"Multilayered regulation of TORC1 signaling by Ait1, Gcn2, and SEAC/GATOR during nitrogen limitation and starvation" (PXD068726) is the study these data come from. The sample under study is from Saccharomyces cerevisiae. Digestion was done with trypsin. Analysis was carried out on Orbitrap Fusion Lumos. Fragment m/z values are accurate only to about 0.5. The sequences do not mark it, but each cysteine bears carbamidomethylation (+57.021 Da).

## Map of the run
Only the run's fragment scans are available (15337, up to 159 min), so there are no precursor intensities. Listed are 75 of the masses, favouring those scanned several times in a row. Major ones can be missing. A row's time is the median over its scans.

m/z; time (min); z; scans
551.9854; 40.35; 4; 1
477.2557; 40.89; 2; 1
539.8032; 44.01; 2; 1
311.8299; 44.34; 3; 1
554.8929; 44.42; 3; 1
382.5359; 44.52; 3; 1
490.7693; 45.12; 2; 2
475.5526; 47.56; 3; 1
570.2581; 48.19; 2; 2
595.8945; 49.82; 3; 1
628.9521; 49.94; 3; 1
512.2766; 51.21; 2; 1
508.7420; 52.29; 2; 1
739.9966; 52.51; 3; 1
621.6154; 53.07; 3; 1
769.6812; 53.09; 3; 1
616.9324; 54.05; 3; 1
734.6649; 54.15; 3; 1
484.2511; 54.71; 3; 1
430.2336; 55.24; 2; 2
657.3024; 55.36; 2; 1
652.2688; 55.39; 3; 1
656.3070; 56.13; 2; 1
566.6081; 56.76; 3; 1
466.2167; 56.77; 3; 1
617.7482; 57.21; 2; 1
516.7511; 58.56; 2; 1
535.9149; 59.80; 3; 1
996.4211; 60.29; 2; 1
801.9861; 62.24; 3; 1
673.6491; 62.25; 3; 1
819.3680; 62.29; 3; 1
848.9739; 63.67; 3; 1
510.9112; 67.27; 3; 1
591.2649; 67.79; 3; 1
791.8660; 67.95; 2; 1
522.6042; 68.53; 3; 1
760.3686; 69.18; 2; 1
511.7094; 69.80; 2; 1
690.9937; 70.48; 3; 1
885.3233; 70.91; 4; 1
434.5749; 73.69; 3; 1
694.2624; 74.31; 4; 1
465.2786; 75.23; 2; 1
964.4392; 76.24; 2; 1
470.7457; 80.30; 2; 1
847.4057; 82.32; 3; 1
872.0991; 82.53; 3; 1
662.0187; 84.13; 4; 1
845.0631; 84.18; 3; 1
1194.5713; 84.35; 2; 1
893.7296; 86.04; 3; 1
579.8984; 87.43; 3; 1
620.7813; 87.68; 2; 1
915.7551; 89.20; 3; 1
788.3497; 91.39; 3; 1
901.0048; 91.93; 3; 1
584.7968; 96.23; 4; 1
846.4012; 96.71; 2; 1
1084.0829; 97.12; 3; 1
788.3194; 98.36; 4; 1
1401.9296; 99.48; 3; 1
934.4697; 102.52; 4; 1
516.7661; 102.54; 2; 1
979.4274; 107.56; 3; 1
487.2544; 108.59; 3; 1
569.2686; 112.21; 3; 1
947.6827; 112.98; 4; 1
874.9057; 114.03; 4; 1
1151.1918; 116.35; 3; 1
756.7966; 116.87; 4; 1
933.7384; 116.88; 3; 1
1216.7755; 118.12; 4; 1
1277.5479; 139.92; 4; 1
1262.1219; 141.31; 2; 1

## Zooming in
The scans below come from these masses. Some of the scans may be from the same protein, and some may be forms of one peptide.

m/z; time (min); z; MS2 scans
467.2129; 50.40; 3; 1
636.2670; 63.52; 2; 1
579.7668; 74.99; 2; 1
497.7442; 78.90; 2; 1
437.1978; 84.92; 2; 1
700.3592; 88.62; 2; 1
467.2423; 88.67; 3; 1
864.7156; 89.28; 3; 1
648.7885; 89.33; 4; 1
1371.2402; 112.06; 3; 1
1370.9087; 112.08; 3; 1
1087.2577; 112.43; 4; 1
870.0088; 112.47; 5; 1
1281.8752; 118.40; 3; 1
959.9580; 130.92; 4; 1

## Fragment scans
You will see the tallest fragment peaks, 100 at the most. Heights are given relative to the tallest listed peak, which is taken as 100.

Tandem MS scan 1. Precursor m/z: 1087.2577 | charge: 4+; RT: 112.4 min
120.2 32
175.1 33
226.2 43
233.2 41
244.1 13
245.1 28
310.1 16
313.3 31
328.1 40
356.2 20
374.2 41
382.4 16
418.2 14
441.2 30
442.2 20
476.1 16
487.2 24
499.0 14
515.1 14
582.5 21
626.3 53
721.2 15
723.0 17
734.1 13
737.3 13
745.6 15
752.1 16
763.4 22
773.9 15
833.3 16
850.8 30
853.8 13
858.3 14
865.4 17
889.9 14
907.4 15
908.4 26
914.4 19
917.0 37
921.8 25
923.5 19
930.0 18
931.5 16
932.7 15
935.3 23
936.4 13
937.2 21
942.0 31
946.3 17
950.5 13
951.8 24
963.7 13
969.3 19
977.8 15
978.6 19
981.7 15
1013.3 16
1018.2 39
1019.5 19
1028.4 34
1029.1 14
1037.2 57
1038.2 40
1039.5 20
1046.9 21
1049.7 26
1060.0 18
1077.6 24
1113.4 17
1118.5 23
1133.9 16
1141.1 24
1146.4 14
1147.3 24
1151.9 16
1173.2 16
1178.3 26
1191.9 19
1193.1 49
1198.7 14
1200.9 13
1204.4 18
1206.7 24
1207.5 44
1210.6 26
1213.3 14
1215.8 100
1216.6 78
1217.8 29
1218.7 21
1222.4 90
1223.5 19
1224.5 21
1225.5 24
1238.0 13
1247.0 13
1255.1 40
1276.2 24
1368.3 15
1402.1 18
Assigned peaks: none made
Top candidate: unknown

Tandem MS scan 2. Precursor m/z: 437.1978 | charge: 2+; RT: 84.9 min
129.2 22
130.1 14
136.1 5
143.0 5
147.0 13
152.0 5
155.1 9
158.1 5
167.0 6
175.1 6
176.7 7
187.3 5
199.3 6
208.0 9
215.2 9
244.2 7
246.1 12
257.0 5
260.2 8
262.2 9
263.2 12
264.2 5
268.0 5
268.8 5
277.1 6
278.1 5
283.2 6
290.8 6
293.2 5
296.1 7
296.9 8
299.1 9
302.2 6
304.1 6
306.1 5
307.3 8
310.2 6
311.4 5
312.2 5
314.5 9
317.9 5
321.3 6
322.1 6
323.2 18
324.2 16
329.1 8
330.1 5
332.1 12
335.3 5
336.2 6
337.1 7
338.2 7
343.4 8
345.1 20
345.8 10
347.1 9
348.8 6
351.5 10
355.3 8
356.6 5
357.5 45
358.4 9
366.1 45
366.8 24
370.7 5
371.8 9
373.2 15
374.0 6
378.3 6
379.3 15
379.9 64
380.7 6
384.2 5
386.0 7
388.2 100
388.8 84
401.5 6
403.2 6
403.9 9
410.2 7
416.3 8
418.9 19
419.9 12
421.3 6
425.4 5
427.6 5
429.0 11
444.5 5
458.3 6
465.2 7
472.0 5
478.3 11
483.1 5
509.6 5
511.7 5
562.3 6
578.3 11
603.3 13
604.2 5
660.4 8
Assigned peaks: none made
Top candidate: not identified

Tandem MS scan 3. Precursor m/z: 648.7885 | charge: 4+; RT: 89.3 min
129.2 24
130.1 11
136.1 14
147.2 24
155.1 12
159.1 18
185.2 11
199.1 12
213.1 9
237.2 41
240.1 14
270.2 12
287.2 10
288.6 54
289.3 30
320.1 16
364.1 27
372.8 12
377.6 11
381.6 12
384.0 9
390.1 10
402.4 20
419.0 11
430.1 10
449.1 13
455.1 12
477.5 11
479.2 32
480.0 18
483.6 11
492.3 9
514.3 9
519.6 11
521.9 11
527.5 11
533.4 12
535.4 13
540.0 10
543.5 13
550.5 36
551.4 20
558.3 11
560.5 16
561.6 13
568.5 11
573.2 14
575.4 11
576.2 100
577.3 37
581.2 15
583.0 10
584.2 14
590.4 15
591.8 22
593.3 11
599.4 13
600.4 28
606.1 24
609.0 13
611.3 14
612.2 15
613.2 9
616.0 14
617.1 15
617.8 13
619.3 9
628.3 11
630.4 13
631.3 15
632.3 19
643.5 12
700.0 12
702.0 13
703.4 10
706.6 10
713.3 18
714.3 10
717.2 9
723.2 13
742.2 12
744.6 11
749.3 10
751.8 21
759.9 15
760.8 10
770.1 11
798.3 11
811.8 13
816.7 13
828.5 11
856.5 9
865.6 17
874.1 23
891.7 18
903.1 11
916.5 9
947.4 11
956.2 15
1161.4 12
Assigned peaks: 147.2 is y1, 364.1 is y3, 479.2 is y4, 576.2 is y5, 288.6 is y5++, 1161.4 is y11, 581.2 is y11++, 891.7 is y17++, 956.2 is y18++, 751.8 is b13++, 865.6 is b15++, 713.3 is b6-H3PO4, 759.9 is b14-H3PO4++, 874.1 is b16-H3PO4++, 136.1 is imm(Y), 577.3 is y5 isotope, 714.3 is b6-H3PO4 isotope
Top candidate: T[+79.9663]YSLHEPTDAVHANIDTAPDGCK [tentative, 55%]; else TYS[+79.9663]LHEPTDAVHANIDTAPDGCK [doubtful, 35%]; else TYSLHEPT[+79.9663]DAVHANIDTAPDGCK [doubtful, 5%]
Source protein: Major facilitator superfamily domain-containing protein YCR023C (YCR023C, P25351)

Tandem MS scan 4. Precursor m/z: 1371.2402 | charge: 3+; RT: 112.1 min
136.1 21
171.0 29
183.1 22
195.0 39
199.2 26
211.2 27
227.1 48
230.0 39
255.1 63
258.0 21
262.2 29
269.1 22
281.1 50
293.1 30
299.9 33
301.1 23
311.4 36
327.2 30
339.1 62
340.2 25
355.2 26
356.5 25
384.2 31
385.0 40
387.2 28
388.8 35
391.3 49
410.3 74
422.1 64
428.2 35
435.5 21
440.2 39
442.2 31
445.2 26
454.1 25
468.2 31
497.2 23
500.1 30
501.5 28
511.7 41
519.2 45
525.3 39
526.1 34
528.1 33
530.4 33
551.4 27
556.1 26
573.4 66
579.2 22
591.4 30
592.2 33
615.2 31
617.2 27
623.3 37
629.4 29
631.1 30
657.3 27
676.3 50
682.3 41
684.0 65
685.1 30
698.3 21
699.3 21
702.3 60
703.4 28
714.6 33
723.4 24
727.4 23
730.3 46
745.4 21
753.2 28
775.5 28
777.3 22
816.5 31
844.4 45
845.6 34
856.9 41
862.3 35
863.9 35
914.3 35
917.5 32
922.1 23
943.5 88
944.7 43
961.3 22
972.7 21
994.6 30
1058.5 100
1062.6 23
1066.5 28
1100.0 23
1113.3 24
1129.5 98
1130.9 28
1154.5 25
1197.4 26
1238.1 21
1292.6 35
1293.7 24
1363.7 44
Assigned peaks: 262.2 is y2, 391.3 is y3, 528.1 is y4, 629.4 is y5, 730.3 is y6, 844.4 is y7, 943.5 is y8, 1058.5 is y9, 1129.5 is y10, 1292.6 is y11, 1363.7 is y12, 682.3 is y12++, 269.1 is b2, 199.2 is b3++, 171.0 is b2-H3PO4, 428.2 is b4-H3PO4, 136.1 is imm(Y), 1293.7 is y11 isotope
Top candidate: TS[+79.9663]QEYEPIQWSDESQTNNDSVNDAYADVNTTHESR via the M+1 peak [doubtful, 25%]; else TSQEYEPIQWSDESQTNNDS[+79.9663]VNDAYADVNTTHESR via the M+1 peak [doubtful, 20%]; else TSQEYEPIQWS[+79.9663]DESQTNNDSVNDAYADVNTTHESR via the M+1 peak [doubtful, 10%]; else TSQEYEPIQWSDES[+79.9663]QTNNDSVNDAYADVNTTHESR via the M+1 peak [doubtful, 10%]; else another sequence or form [doubtful, 35%]
Source protein: Manganese transporter SMF2 (SMF2, P38778), if the peptide is right

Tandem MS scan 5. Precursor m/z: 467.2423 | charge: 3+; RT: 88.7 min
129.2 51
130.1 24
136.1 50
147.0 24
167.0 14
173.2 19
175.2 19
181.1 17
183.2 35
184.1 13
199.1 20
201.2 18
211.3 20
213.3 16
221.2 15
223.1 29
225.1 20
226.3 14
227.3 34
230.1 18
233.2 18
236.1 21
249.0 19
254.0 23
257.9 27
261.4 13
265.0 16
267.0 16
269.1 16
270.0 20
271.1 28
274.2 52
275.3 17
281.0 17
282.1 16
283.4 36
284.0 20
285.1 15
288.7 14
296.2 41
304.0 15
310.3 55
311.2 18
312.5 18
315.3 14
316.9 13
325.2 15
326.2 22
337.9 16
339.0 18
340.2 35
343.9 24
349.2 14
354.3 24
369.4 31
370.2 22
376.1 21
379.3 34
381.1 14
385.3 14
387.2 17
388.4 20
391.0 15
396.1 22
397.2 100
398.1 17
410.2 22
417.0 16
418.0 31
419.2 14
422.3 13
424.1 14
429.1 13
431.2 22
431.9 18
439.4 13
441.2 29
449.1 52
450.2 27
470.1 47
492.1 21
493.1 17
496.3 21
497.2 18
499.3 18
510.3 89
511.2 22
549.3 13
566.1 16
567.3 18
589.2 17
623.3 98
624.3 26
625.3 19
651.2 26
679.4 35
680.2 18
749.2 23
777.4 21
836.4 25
Assigned peaks: 147.0 is y1, 310.3 is y2, 397.2 is y3, 510.3 is y4, 623.3 is y5, 271.1 is b2, 567.3 is b4, 777.4 is b6, 129.2 is y1-H2O, 340.2 is b6-H3PO4++ or b3-H3PO4, 136.1 is imm(Y), 398.1 is y3 isotope, 511.2 is y4 isotope, 624.3 is y5 isotope
Top candidate: NRS[+79.9663]EPIILSYK [confident, 99%]
Source protein: Nucleus-vacuole junction protein 1 (NVJ1, P38881)

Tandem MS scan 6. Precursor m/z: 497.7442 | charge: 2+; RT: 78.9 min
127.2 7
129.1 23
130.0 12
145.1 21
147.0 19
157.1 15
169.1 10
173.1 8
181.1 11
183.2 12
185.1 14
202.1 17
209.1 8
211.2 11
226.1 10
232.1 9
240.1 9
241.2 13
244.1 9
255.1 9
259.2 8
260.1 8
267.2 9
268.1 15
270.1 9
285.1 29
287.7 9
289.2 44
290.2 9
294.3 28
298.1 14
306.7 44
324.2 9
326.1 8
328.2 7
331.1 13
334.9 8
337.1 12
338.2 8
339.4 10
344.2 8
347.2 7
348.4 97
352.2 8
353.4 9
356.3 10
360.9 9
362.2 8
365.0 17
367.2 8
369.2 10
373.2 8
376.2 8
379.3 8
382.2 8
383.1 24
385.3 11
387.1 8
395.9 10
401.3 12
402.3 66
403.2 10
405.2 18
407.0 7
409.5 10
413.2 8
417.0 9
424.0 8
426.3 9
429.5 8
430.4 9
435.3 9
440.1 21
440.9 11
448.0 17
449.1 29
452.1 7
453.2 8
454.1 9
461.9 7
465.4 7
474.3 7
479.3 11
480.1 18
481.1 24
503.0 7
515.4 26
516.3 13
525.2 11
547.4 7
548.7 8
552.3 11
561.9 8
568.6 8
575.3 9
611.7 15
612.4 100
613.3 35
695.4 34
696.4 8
Assigned peaks: 232.1 is y2, 289.2 is y3, 402.3 is y4, 515.4 is y5, 612.4 is y6, 306.7 is y6++, 202.1 is b2, 383.1 is b3, 480.1 is b4, 157.1 is y1-H2O, 385.3 is y4-NH3, 695.4 is y7-H3PO4, 348.4 is y7-H3PO4++, 185.1 is b2-NH3, 285.1 is b3-H3PO4, 382.2 is b4-H3PO4, 403.2 is y4 isotope, 613.3 is y6 isotope, 696.4 is y7-H3PO4 isotope
Top candidate: SNT[+79.9663]PLLGGR [confident, 99%]
Source protein: Protein SMY2 (SMY2, P32909)

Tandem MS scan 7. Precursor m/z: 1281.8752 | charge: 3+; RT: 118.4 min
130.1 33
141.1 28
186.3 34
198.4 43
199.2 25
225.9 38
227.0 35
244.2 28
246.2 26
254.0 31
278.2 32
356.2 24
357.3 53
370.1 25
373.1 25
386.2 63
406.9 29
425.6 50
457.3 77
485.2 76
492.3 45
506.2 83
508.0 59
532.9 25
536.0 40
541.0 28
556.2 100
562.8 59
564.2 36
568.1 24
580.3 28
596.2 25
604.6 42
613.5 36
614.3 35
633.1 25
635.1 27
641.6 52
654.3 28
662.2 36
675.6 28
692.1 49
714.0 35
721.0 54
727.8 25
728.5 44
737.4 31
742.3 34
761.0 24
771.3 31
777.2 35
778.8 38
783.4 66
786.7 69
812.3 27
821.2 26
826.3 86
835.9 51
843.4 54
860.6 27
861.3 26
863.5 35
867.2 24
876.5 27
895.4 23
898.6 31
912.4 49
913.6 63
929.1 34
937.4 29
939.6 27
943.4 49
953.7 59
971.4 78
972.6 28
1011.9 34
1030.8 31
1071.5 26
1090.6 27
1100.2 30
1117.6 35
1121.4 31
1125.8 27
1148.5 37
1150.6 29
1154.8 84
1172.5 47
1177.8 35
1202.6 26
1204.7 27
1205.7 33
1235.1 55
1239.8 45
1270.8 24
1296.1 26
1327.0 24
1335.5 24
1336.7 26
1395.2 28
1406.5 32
Assigned peaks: 278.2 is y2, 508.0 is y4, 783.4 is y6, 912.4 is y7, 1172.5 is y9, 1335.5 is y10, 386.2 is b3, 457.3 is b4, 556.2 is b5, 843.4 is b8, 971.4 is b9, 1336.7 is b23++, 895.4 is y7-NH3, 727.8 is b14-H3PO4++, 972.6 is b9 isotope
Top candidate: NRDAVTEGKS[+79.9663]LEGDLTPEEEEEYFIECDDDMK [leaning, 80%]; else NRDAVTEGKSLEGDLT[+79.9663]PEEEEEYFIECDDDMK [doubtful, 5%]
Source protein: Importin beta SMX1 (SXM1, Q04175)

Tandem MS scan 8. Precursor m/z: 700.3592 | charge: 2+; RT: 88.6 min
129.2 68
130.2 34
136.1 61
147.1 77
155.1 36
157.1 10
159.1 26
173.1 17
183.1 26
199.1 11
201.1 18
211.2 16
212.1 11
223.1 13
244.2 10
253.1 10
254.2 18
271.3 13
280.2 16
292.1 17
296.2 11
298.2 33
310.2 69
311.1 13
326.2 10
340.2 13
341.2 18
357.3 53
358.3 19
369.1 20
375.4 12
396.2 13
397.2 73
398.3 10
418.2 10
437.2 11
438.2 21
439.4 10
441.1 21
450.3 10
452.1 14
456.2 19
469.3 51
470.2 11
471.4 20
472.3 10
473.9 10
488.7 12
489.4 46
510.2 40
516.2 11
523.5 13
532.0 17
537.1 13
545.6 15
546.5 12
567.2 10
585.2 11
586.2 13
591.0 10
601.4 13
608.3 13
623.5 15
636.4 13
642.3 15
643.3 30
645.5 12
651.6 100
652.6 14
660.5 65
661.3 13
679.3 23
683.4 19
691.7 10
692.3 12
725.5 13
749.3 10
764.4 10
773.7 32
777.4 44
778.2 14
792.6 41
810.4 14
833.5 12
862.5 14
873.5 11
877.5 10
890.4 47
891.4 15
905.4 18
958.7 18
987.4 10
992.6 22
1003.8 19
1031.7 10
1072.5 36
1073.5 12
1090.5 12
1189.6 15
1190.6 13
Same neutral mass as scan 5, in a different charge state and at about the same time. Shared peaks include scan 5's b2, b4, b6, y1, y2, y3 and y4.
Assigned peaks: 147.1 is y1, 310.2 is y2, 397.2 is y3, 510.2 is y4, 833.5 is y7, 271.3 is b2, 438.2 is b3, 567.2 is b4, 777.4 is b6, 890.4 is b7, 1090.5 is b9, 129.2 is y1-H2O, 292.1 is y2-H2O, 253.1 is b2-H2O, 254.2 is b2-NH3, 469.3 is b4-H3PO4, 679.3 is b6-H3PO4, 905.4 is b8-H3PO4, 992.6 is b9-H3PO4, 1072.5 is b9-H2O, 340.2 is b3-H3PO4 or b6-H3PO4++, 651.6 is prec-H3PO4++, 136.1 is imm(Y), 398.3 is y3 isotope, 470.2 is b4-H3PO4 isotope, 778.2 is b6 isotope, 891.4 is b7 isotope
Top candidate: NRS[+79.9663]EPIILSYK [confident, 99%]
Source protein: Nucleus-vacuole junction protein 1 (NVJ1, P38881)

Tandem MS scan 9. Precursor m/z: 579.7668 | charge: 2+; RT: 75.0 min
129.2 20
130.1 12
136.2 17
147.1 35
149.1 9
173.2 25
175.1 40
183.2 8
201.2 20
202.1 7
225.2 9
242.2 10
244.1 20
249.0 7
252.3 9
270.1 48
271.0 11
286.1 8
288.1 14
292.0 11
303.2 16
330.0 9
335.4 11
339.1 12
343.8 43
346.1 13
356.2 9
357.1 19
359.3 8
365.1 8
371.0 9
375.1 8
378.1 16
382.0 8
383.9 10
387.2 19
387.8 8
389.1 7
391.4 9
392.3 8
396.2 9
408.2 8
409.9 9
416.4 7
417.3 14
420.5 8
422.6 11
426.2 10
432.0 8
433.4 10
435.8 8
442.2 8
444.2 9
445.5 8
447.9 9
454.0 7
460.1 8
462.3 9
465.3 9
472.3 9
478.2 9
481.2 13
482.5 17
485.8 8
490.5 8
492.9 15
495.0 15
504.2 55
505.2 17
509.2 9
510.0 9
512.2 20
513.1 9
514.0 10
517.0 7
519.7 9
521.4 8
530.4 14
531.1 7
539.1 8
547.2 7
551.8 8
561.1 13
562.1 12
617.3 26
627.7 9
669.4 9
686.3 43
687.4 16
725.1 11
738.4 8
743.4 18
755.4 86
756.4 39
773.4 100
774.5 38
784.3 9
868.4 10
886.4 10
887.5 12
Assigned peaks: 303.2 is y2, 417.3 is y3, 504.2 is y4, 617.3 is y5, 784.3 is y6, 288.1 is b3, 286.1 is y2-NH3, 686.3 is y6-H3PO4, 343.8 is y6-H3PO4++, 773.4 is y7-H3PO4, 270.1 is b3-H2O, 357.1 is b4-H2O, 444.2 is b5-H3PO4, 147.1 is a2, 175.1 is y1 or b2, 886.4 is b9-H3PO4 or y8-H3PO4, 505.2 is y4 isotope, 687.4 is y6-H3PO4 isotope, 774.5 is y7-H3PO4 isotope
Top candidate: SSLSS[+79.9663]LSNQR [confident, 98%]
Source protein: Major facilitator superfamily domain-containing protein YCR023C (YCR023C, P25351)

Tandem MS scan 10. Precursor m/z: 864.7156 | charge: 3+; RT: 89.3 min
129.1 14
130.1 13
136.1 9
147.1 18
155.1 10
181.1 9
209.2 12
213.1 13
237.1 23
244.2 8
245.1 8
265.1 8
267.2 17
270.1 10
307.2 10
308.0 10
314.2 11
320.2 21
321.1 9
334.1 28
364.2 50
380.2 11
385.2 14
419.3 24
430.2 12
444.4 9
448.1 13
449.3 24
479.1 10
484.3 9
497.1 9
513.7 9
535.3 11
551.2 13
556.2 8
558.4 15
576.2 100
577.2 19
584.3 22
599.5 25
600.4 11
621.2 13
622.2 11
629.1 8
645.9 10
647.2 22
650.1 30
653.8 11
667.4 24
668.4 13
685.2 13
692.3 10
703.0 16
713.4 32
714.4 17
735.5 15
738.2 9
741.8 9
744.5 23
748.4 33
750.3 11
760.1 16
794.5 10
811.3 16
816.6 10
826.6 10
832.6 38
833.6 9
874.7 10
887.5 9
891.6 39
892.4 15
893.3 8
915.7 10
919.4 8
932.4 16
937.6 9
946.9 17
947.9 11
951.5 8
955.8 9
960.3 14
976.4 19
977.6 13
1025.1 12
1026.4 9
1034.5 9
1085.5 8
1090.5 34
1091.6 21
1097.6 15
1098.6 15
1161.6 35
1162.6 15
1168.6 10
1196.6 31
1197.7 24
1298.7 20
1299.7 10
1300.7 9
Assigned peaks: 147.1 is y1, 307.2 is y2, 364.2 is y3, 479.1 is y4, 576.2 is y5, 647.2 is y6, 748.4 is y7, 976.4 is y9, 1090.5 is y10, 1161.6 is y11, 1298.7 is y12, 650.1 is y12++, 891.6 is y17++, 265.1 is b2, 811.3 is b6, 129.1 is y1-H2O, 334.1 is b3-H3PO4, 584.3 is b5-H3PO4, 713.4 is b6-H3PO4, 513.7 is b9-H3PO4++, 1097.6 is b10-H3PO4, 1196.6 is b11-H3PO4, 667.4 is b12-H3PO4++, 703.0 is b13-H3PO4++, 760.1 is b14-H3PO4++, 237.1 is a2, 136.1 is imm(Y), 577.2 is y5 isotope, 714.4 is b6-H3PO4 isotope, 977.6 is y9 isotope, 1091.6 is y10 isotope, 1162.6 is y11 isotope, 1197.7 is b11-H3PO4 isotope, 1299.7 is y12 isotope
Top candidate: TYS[+79.9663]LHEPTDAVHANIDTAPDGCK [leaning, 80%]; else T[+79.9663]YSLHEPTDAVHANIDTAPDGCK [doubtful, 15%]
Source protein: Major facilitator superfamily domain-containing protein YCR023C (YCR023C, P25351)

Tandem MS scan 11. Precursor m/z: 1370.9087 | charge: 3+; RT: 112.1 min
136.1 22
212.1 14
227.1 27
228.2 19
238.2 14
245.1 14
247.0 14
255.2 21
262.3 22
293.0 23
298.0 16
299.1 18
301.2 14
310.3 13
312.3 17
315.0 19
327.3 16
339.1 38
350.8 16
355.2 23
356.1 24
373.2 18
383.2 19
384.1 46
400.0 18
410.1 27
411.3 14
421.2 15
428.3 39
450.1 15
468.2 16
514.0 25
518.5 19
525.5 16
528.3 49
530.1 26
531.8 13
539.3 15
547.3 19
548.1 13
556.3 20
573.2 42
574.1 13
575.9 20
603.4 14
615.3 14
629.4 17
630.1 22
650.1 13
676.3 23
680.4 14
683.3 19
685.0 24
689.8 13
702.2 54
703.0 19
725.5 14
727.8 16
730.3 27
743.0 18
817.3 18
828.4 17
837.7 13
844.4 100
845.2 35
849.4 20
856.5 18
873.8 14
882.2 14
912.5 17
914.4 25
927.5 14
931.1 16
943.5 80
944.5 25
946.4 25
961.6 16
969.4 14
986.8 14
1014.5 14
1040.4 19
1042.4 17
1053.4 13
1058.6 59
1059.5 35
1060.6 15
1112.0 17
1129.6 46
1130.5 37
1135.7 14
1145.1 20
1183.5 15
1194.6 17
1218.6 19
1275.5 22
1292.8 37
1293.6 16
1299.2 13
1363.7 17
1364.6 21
Assigned peaks: 262.3 is y2, 528.3 is y4, 629.4 is y5, 730.3 is y6, 844.4 is y7, 943.5 is y8, 1058.6 is y9, 1129.6 is y10, 1292.8 is y11, 1363.7 is y12, 1112.0 is y20++, 373.2 is y3-H2O, 299.1 is b3-H2O, 428.3 is b4-H2O, 817.3 is b7-H2O, 136.1 is imm(Y), 845.2 is y7 isotope, 944.5 is y8 isotope, 1059.5 is y9 isotope, 1130.5 is y10 isotope, 1293.6 is y11 isotope
Top candidate: TSQEYEPIQWS[+79.9663]DESQTNNDSVNDAYADVNTTHESR [tentative, 40%]; else TSQEYEPIQWSDES[+79.9663]QTNNDSVNDAYADVNTTHESR [doubtful, 15%]; else TS[+79.9663]QEYEPIQWSDESQTNNDSVNDAYADVNTTHESR [doubtful, 10%]; else T[+79.9663]SQEYEPIQWSDESQTNNDSVNDAYADVNTTHESR [doubtful, 10%]; else another sequence or form [doubtful, 25%]
Source protein: Manganese transporter SMF2 (SMF2, P38778), if the peptide is right

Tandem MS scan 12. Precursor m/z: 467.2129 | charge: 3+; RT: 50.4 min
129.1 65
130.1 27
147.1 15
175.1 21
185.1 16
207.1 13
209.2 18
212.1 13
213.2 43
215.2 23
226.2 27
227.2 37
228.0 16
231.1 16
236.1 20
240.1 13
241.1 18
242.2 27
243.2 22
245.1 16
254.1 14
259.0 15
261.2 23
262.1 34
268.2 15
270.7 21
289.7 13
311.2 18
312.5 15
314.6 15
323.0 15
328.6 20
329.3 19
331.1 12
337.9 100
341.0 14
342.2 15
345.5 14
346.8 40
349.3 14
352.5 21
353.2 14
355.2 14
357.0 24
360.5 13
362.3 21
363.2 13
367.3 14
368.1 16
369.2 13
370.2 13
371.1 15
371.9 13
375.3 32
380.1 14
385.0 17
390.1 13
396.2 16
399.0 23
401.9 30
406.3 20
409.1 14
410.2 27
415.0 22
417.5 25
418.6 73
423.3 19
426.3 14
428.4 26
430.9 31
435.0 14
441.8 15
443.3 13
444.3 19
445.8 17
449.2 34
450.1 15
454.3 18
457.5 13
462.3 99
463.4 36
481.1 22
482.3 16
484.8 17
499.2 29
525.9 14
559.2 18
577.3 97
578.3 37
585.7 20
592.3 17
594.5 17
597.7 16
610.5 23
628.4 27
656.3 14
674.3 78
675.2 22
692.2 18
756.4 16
Assigned peaks: 175.1 is y1, 262.1 is y2, 375.3 is y3, 462.3 is y4, 577.3 is y5, 674.3 is y6, 337.9 is y6++, 213.2 is b3++, 559.2 is y5-H2O, 240.1 is b2-H2O, 463.4 is y4 isotope, 578.3 is y5 isotope, 675.2 is y6 isotope
Top candidate: KES[+79.9663]TAEPDSLSR [tentative, 60%]; else KEST[+79.9663]AEPDSLSR [doubtful, 35%]
Source protein: Nucleus-vacuole junction protein 1 (NVJ1, P38881)

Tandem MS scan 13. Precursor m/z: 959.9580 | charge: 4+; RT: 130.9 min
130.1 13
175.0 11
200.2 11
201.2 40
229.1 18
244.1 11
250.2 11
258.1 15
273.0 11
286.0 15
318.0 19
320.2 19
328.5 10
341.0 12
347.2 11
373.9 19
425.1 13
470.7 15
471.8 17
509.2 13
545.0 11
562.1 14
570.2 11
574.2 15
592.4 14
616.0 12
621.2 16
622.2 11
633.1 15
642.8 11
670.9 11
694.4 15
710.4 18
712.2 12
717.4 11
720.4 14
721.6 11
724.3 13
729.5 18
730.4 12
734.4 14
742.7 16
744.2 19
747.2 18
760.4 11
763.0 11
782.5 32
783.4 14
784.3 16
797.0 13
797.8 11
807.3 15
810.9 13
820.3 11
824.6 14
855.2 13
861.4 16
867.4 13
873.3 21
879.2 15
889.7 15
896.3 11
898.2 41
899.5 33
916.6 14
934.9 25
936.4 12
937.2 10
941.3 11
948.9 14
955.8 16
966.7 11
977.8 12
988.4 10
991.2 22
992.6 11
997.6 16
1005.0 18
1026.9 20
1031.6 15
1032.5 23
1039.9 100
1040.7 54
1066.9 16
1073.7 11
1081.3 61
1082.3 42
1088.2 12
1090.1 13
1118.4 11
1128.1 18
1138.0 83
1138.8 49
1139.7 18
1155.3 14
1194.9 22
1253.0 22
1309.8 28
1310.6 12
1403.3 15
Assigned peaks: 175.0 is y1, 861.4 is y7, 898.2 is y15++, 991.2 is y17++, 1039.9 is y18++, 1090.1 is y19++, 229.1 is b2, 1081.3 is y19-H2O++, 621.2 is b5-H2O, 201.2 is a2
Top candidate: VEQS[+79.9663]DTFQWDDILTPADNQHRPSLTNQFLSPR via the M+1 peak [tentative, 45%]; else VEQSDTFQWDDILT[+79.9663]PADNQHRPSLTNQFLSPR via the M+1 peak [doubtful, 20%]; else VEQSDT[+79.9663]FQWDDILTPADNQHRPSLTNQFLSPR via the M+1 peak [doubtful, 5%]; else another sequence or form [doubtful, 30%]
Source protein: Transcriptional regulator CRZ1 (CRZ1, P53968), if the peptide is right

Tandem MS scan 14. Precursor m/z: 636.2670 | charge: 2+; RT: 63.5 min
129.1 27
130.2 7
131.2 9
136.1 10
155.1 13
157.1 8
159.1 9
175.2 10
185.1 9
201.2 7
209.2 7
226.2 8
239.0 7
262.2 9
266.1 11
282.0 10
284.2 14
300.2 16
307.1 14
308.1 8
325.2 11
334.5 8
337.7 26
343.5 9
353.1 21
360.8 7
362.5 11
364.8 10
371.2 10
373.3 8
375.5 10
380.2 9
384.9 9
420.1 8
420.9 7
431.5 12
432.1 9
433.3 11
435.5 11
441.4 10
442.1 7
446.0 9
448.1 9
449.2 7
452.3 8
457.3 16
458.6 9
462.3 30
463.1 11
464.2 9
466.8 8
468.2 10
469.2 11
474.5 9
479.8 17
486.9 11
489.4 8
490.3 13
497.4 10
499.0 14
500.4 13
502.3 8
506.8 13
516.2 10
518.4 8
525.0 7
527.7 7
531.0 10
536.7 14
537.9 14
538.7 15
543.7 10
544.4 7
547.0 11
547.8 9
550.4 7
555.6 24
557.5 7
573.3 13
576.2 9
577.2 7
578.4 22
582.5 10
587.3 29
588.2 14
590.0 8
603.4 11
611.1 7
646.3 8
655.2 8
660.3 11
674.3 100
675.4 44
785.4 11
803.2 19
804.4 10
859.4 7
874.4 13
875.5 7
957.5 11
Assigned peaks: 175.2 is y1, 262.2 is y2, 462.3 is y4, 674.3 is y6, 803.2 is y7, 874.4 is y8, 469.2 is b4, 157.1 is y1-H2O, 300.2 is b3-H3PO4, 380.2 is b3-H2O, 371.2 is b4-H3PO4, 587.3 is prec-H3PO4++, 463.1 is y4 isotope, 675.4 is y6 isotope, 804.4 is y7 isotope, 875.5 is y8 isotope
Top candidate: ES[+79.9663]TAEPDSLSR [leaning, 65%]; else EST[+79.9663]AEPDSLSR [doubtful, 30%]
Source protein: Nucleus-vacuole junction protein 1 (NVJ1, P38881)

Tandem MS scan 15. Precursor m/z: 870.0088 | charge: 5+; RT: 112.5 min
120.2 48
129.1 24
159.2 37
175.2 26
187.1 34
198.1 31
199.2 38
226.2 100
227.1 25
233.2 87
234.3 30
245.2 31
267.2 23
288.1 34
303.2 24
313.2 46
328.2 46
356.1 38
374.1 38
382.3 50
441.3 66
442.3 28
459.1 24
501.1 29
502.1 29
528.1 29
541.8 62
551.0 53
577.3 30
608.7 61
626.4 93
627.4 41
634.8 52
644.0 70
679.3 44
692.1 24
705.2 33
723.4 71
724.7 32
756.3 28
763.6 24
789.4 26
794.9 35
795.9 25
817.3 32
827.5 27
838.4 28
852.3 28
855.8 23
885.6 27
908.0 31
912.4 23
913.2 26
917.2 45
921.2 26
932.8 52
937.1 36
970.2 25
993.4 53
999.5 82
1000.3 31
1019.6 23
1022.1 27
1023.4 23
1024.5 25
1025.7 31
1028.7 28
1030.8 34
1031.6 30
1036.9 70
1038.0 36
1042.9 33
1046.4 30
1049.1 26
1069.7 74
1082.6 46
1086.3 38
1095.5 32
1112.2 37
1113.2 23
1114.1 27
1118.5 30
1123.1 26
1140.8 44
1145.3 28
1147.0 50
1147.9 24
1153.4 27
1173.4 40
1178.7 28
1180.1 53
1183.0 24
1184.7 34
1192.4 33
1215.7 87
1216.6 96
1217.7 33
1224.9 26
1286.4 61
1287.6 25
Assigned peaks: 175.2 is y1, 303.2 is y2, 626.4 is y5, 763.6 is y6, 1019.6 is y8, 1118.5 is y9, 1215.7 is y10, 1095.5 is y18++, 1183.0 is y30+++, 374.1 is b3, 1024.5 is b10-H2O, 199.2 is a2, 120.2 is imm(F), 159.2 is imm(W), 627.4 is y5 isotope
Top candidate: EPFIPQSSGVMSSS[+79.9663]FWHGDHPESRVST[+79.9663]PVQQHPLLQR via the M+1 peak [doubtful, 10%]; else EPFIPQSSGVMSS[+79.9663]SFWHGDHPESRVST[+79.9663]PVQQHPLLQR via the M+1 peak [doubtful, 10%]; else EPFIPQSSGVMS[+79.9663]SSFWHGDHPESRVST[+79.9663]PVQQHPLLQR via the M+1 peak [doubtful, 5%]; else EPFIPQS[+79.9663]SGVMSSSFWHGDHPESRVST[+79.9663]PVQQHPLLQR via the M+1 peak [doubtful, 5%]; else another sequence or form [leaning, 70%]
Source protein: Protein SMY2 (SMY2, P32909), if the peptide is right

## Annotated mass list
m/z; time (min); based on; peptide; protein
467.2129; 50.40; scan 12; KES[+79.9663]TAEPDSLSR (site uncertain); NVJ1
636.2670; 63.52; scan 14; ES[+79.9663]TAEPDSLSR (site uncertain); NVJ1
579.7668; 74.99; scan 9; SSLSS[+79.9663]LSNQR; YCR023C
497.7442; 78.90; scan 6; SNT[+79.9663]PLLGGR; SMY2
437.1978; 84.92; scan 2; unassigned; -
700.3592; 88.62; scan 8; NRS[+79.9663]EPIILSYK; NVJ1
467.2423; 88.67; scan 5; NRS[+79.9663]EPIILSYK; NVJ1
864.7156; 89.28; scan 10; TYS[+79.9663]LHEPTDAVHANIDTAPDGCK (site uncertain); YCR023C
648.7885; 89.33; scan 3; T[+79.9663]YSLHEPTDAVHANIDTAPDGCK (site uncertain); YCR023C
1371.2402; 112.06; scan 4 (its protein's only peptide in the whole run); TS[+79.9663]QEYEPIQWSDESQTNNDSVNDAYADVNTTHESR via the M+1 peak (only a guess); SMF2, if the peptide is right (rests on one peptide)
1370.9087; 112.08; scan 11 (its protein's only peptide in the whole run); TSQEYEPIQWS[+79.9663]DESQTNNDSVNDAYADVNTTHESR (only a guess); SMF2, if the peptide is right (rests on one peptide)
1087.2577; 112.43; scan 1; unassigned; -
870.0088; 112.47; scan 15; EPFIPQSSGVMSSS[+79.9663]FWHGDHPESRVST[+79.9663]PVQQHPLLQR via the M+1 peak (only a guess); SMY2, if the peptide is right
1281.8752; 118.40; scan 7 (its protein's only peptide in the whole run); NRDAVTEGKS[+79.9663]LEGDLTPEEEEEYFIECDDDMK (site uncertain); SXM1 (rests on one peptide)
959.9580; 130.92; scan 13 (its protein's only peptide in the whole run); VEQS[+79.9663]DTFQWDDILTPADNQHRPSLTNQFLSPR via the M+1 peak (only a guess); CRZ1, if the peptide is right (rests on one peptide)

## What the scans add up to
- Scans 3, 9 and 10: 2 peptides of Major facilitator superfamily domain-containing protein YCR023C (YCR023C, P25351). These scans cover residues 319-341 and 599-608 of its 611 residues.
- Scans 5, 8, 12 and 14: 3 peptides of Nucleus-vacuole junction protein 1 (NVJ1, P38881). These scans cover residues 154-164 and 248-259 of its 321 residues.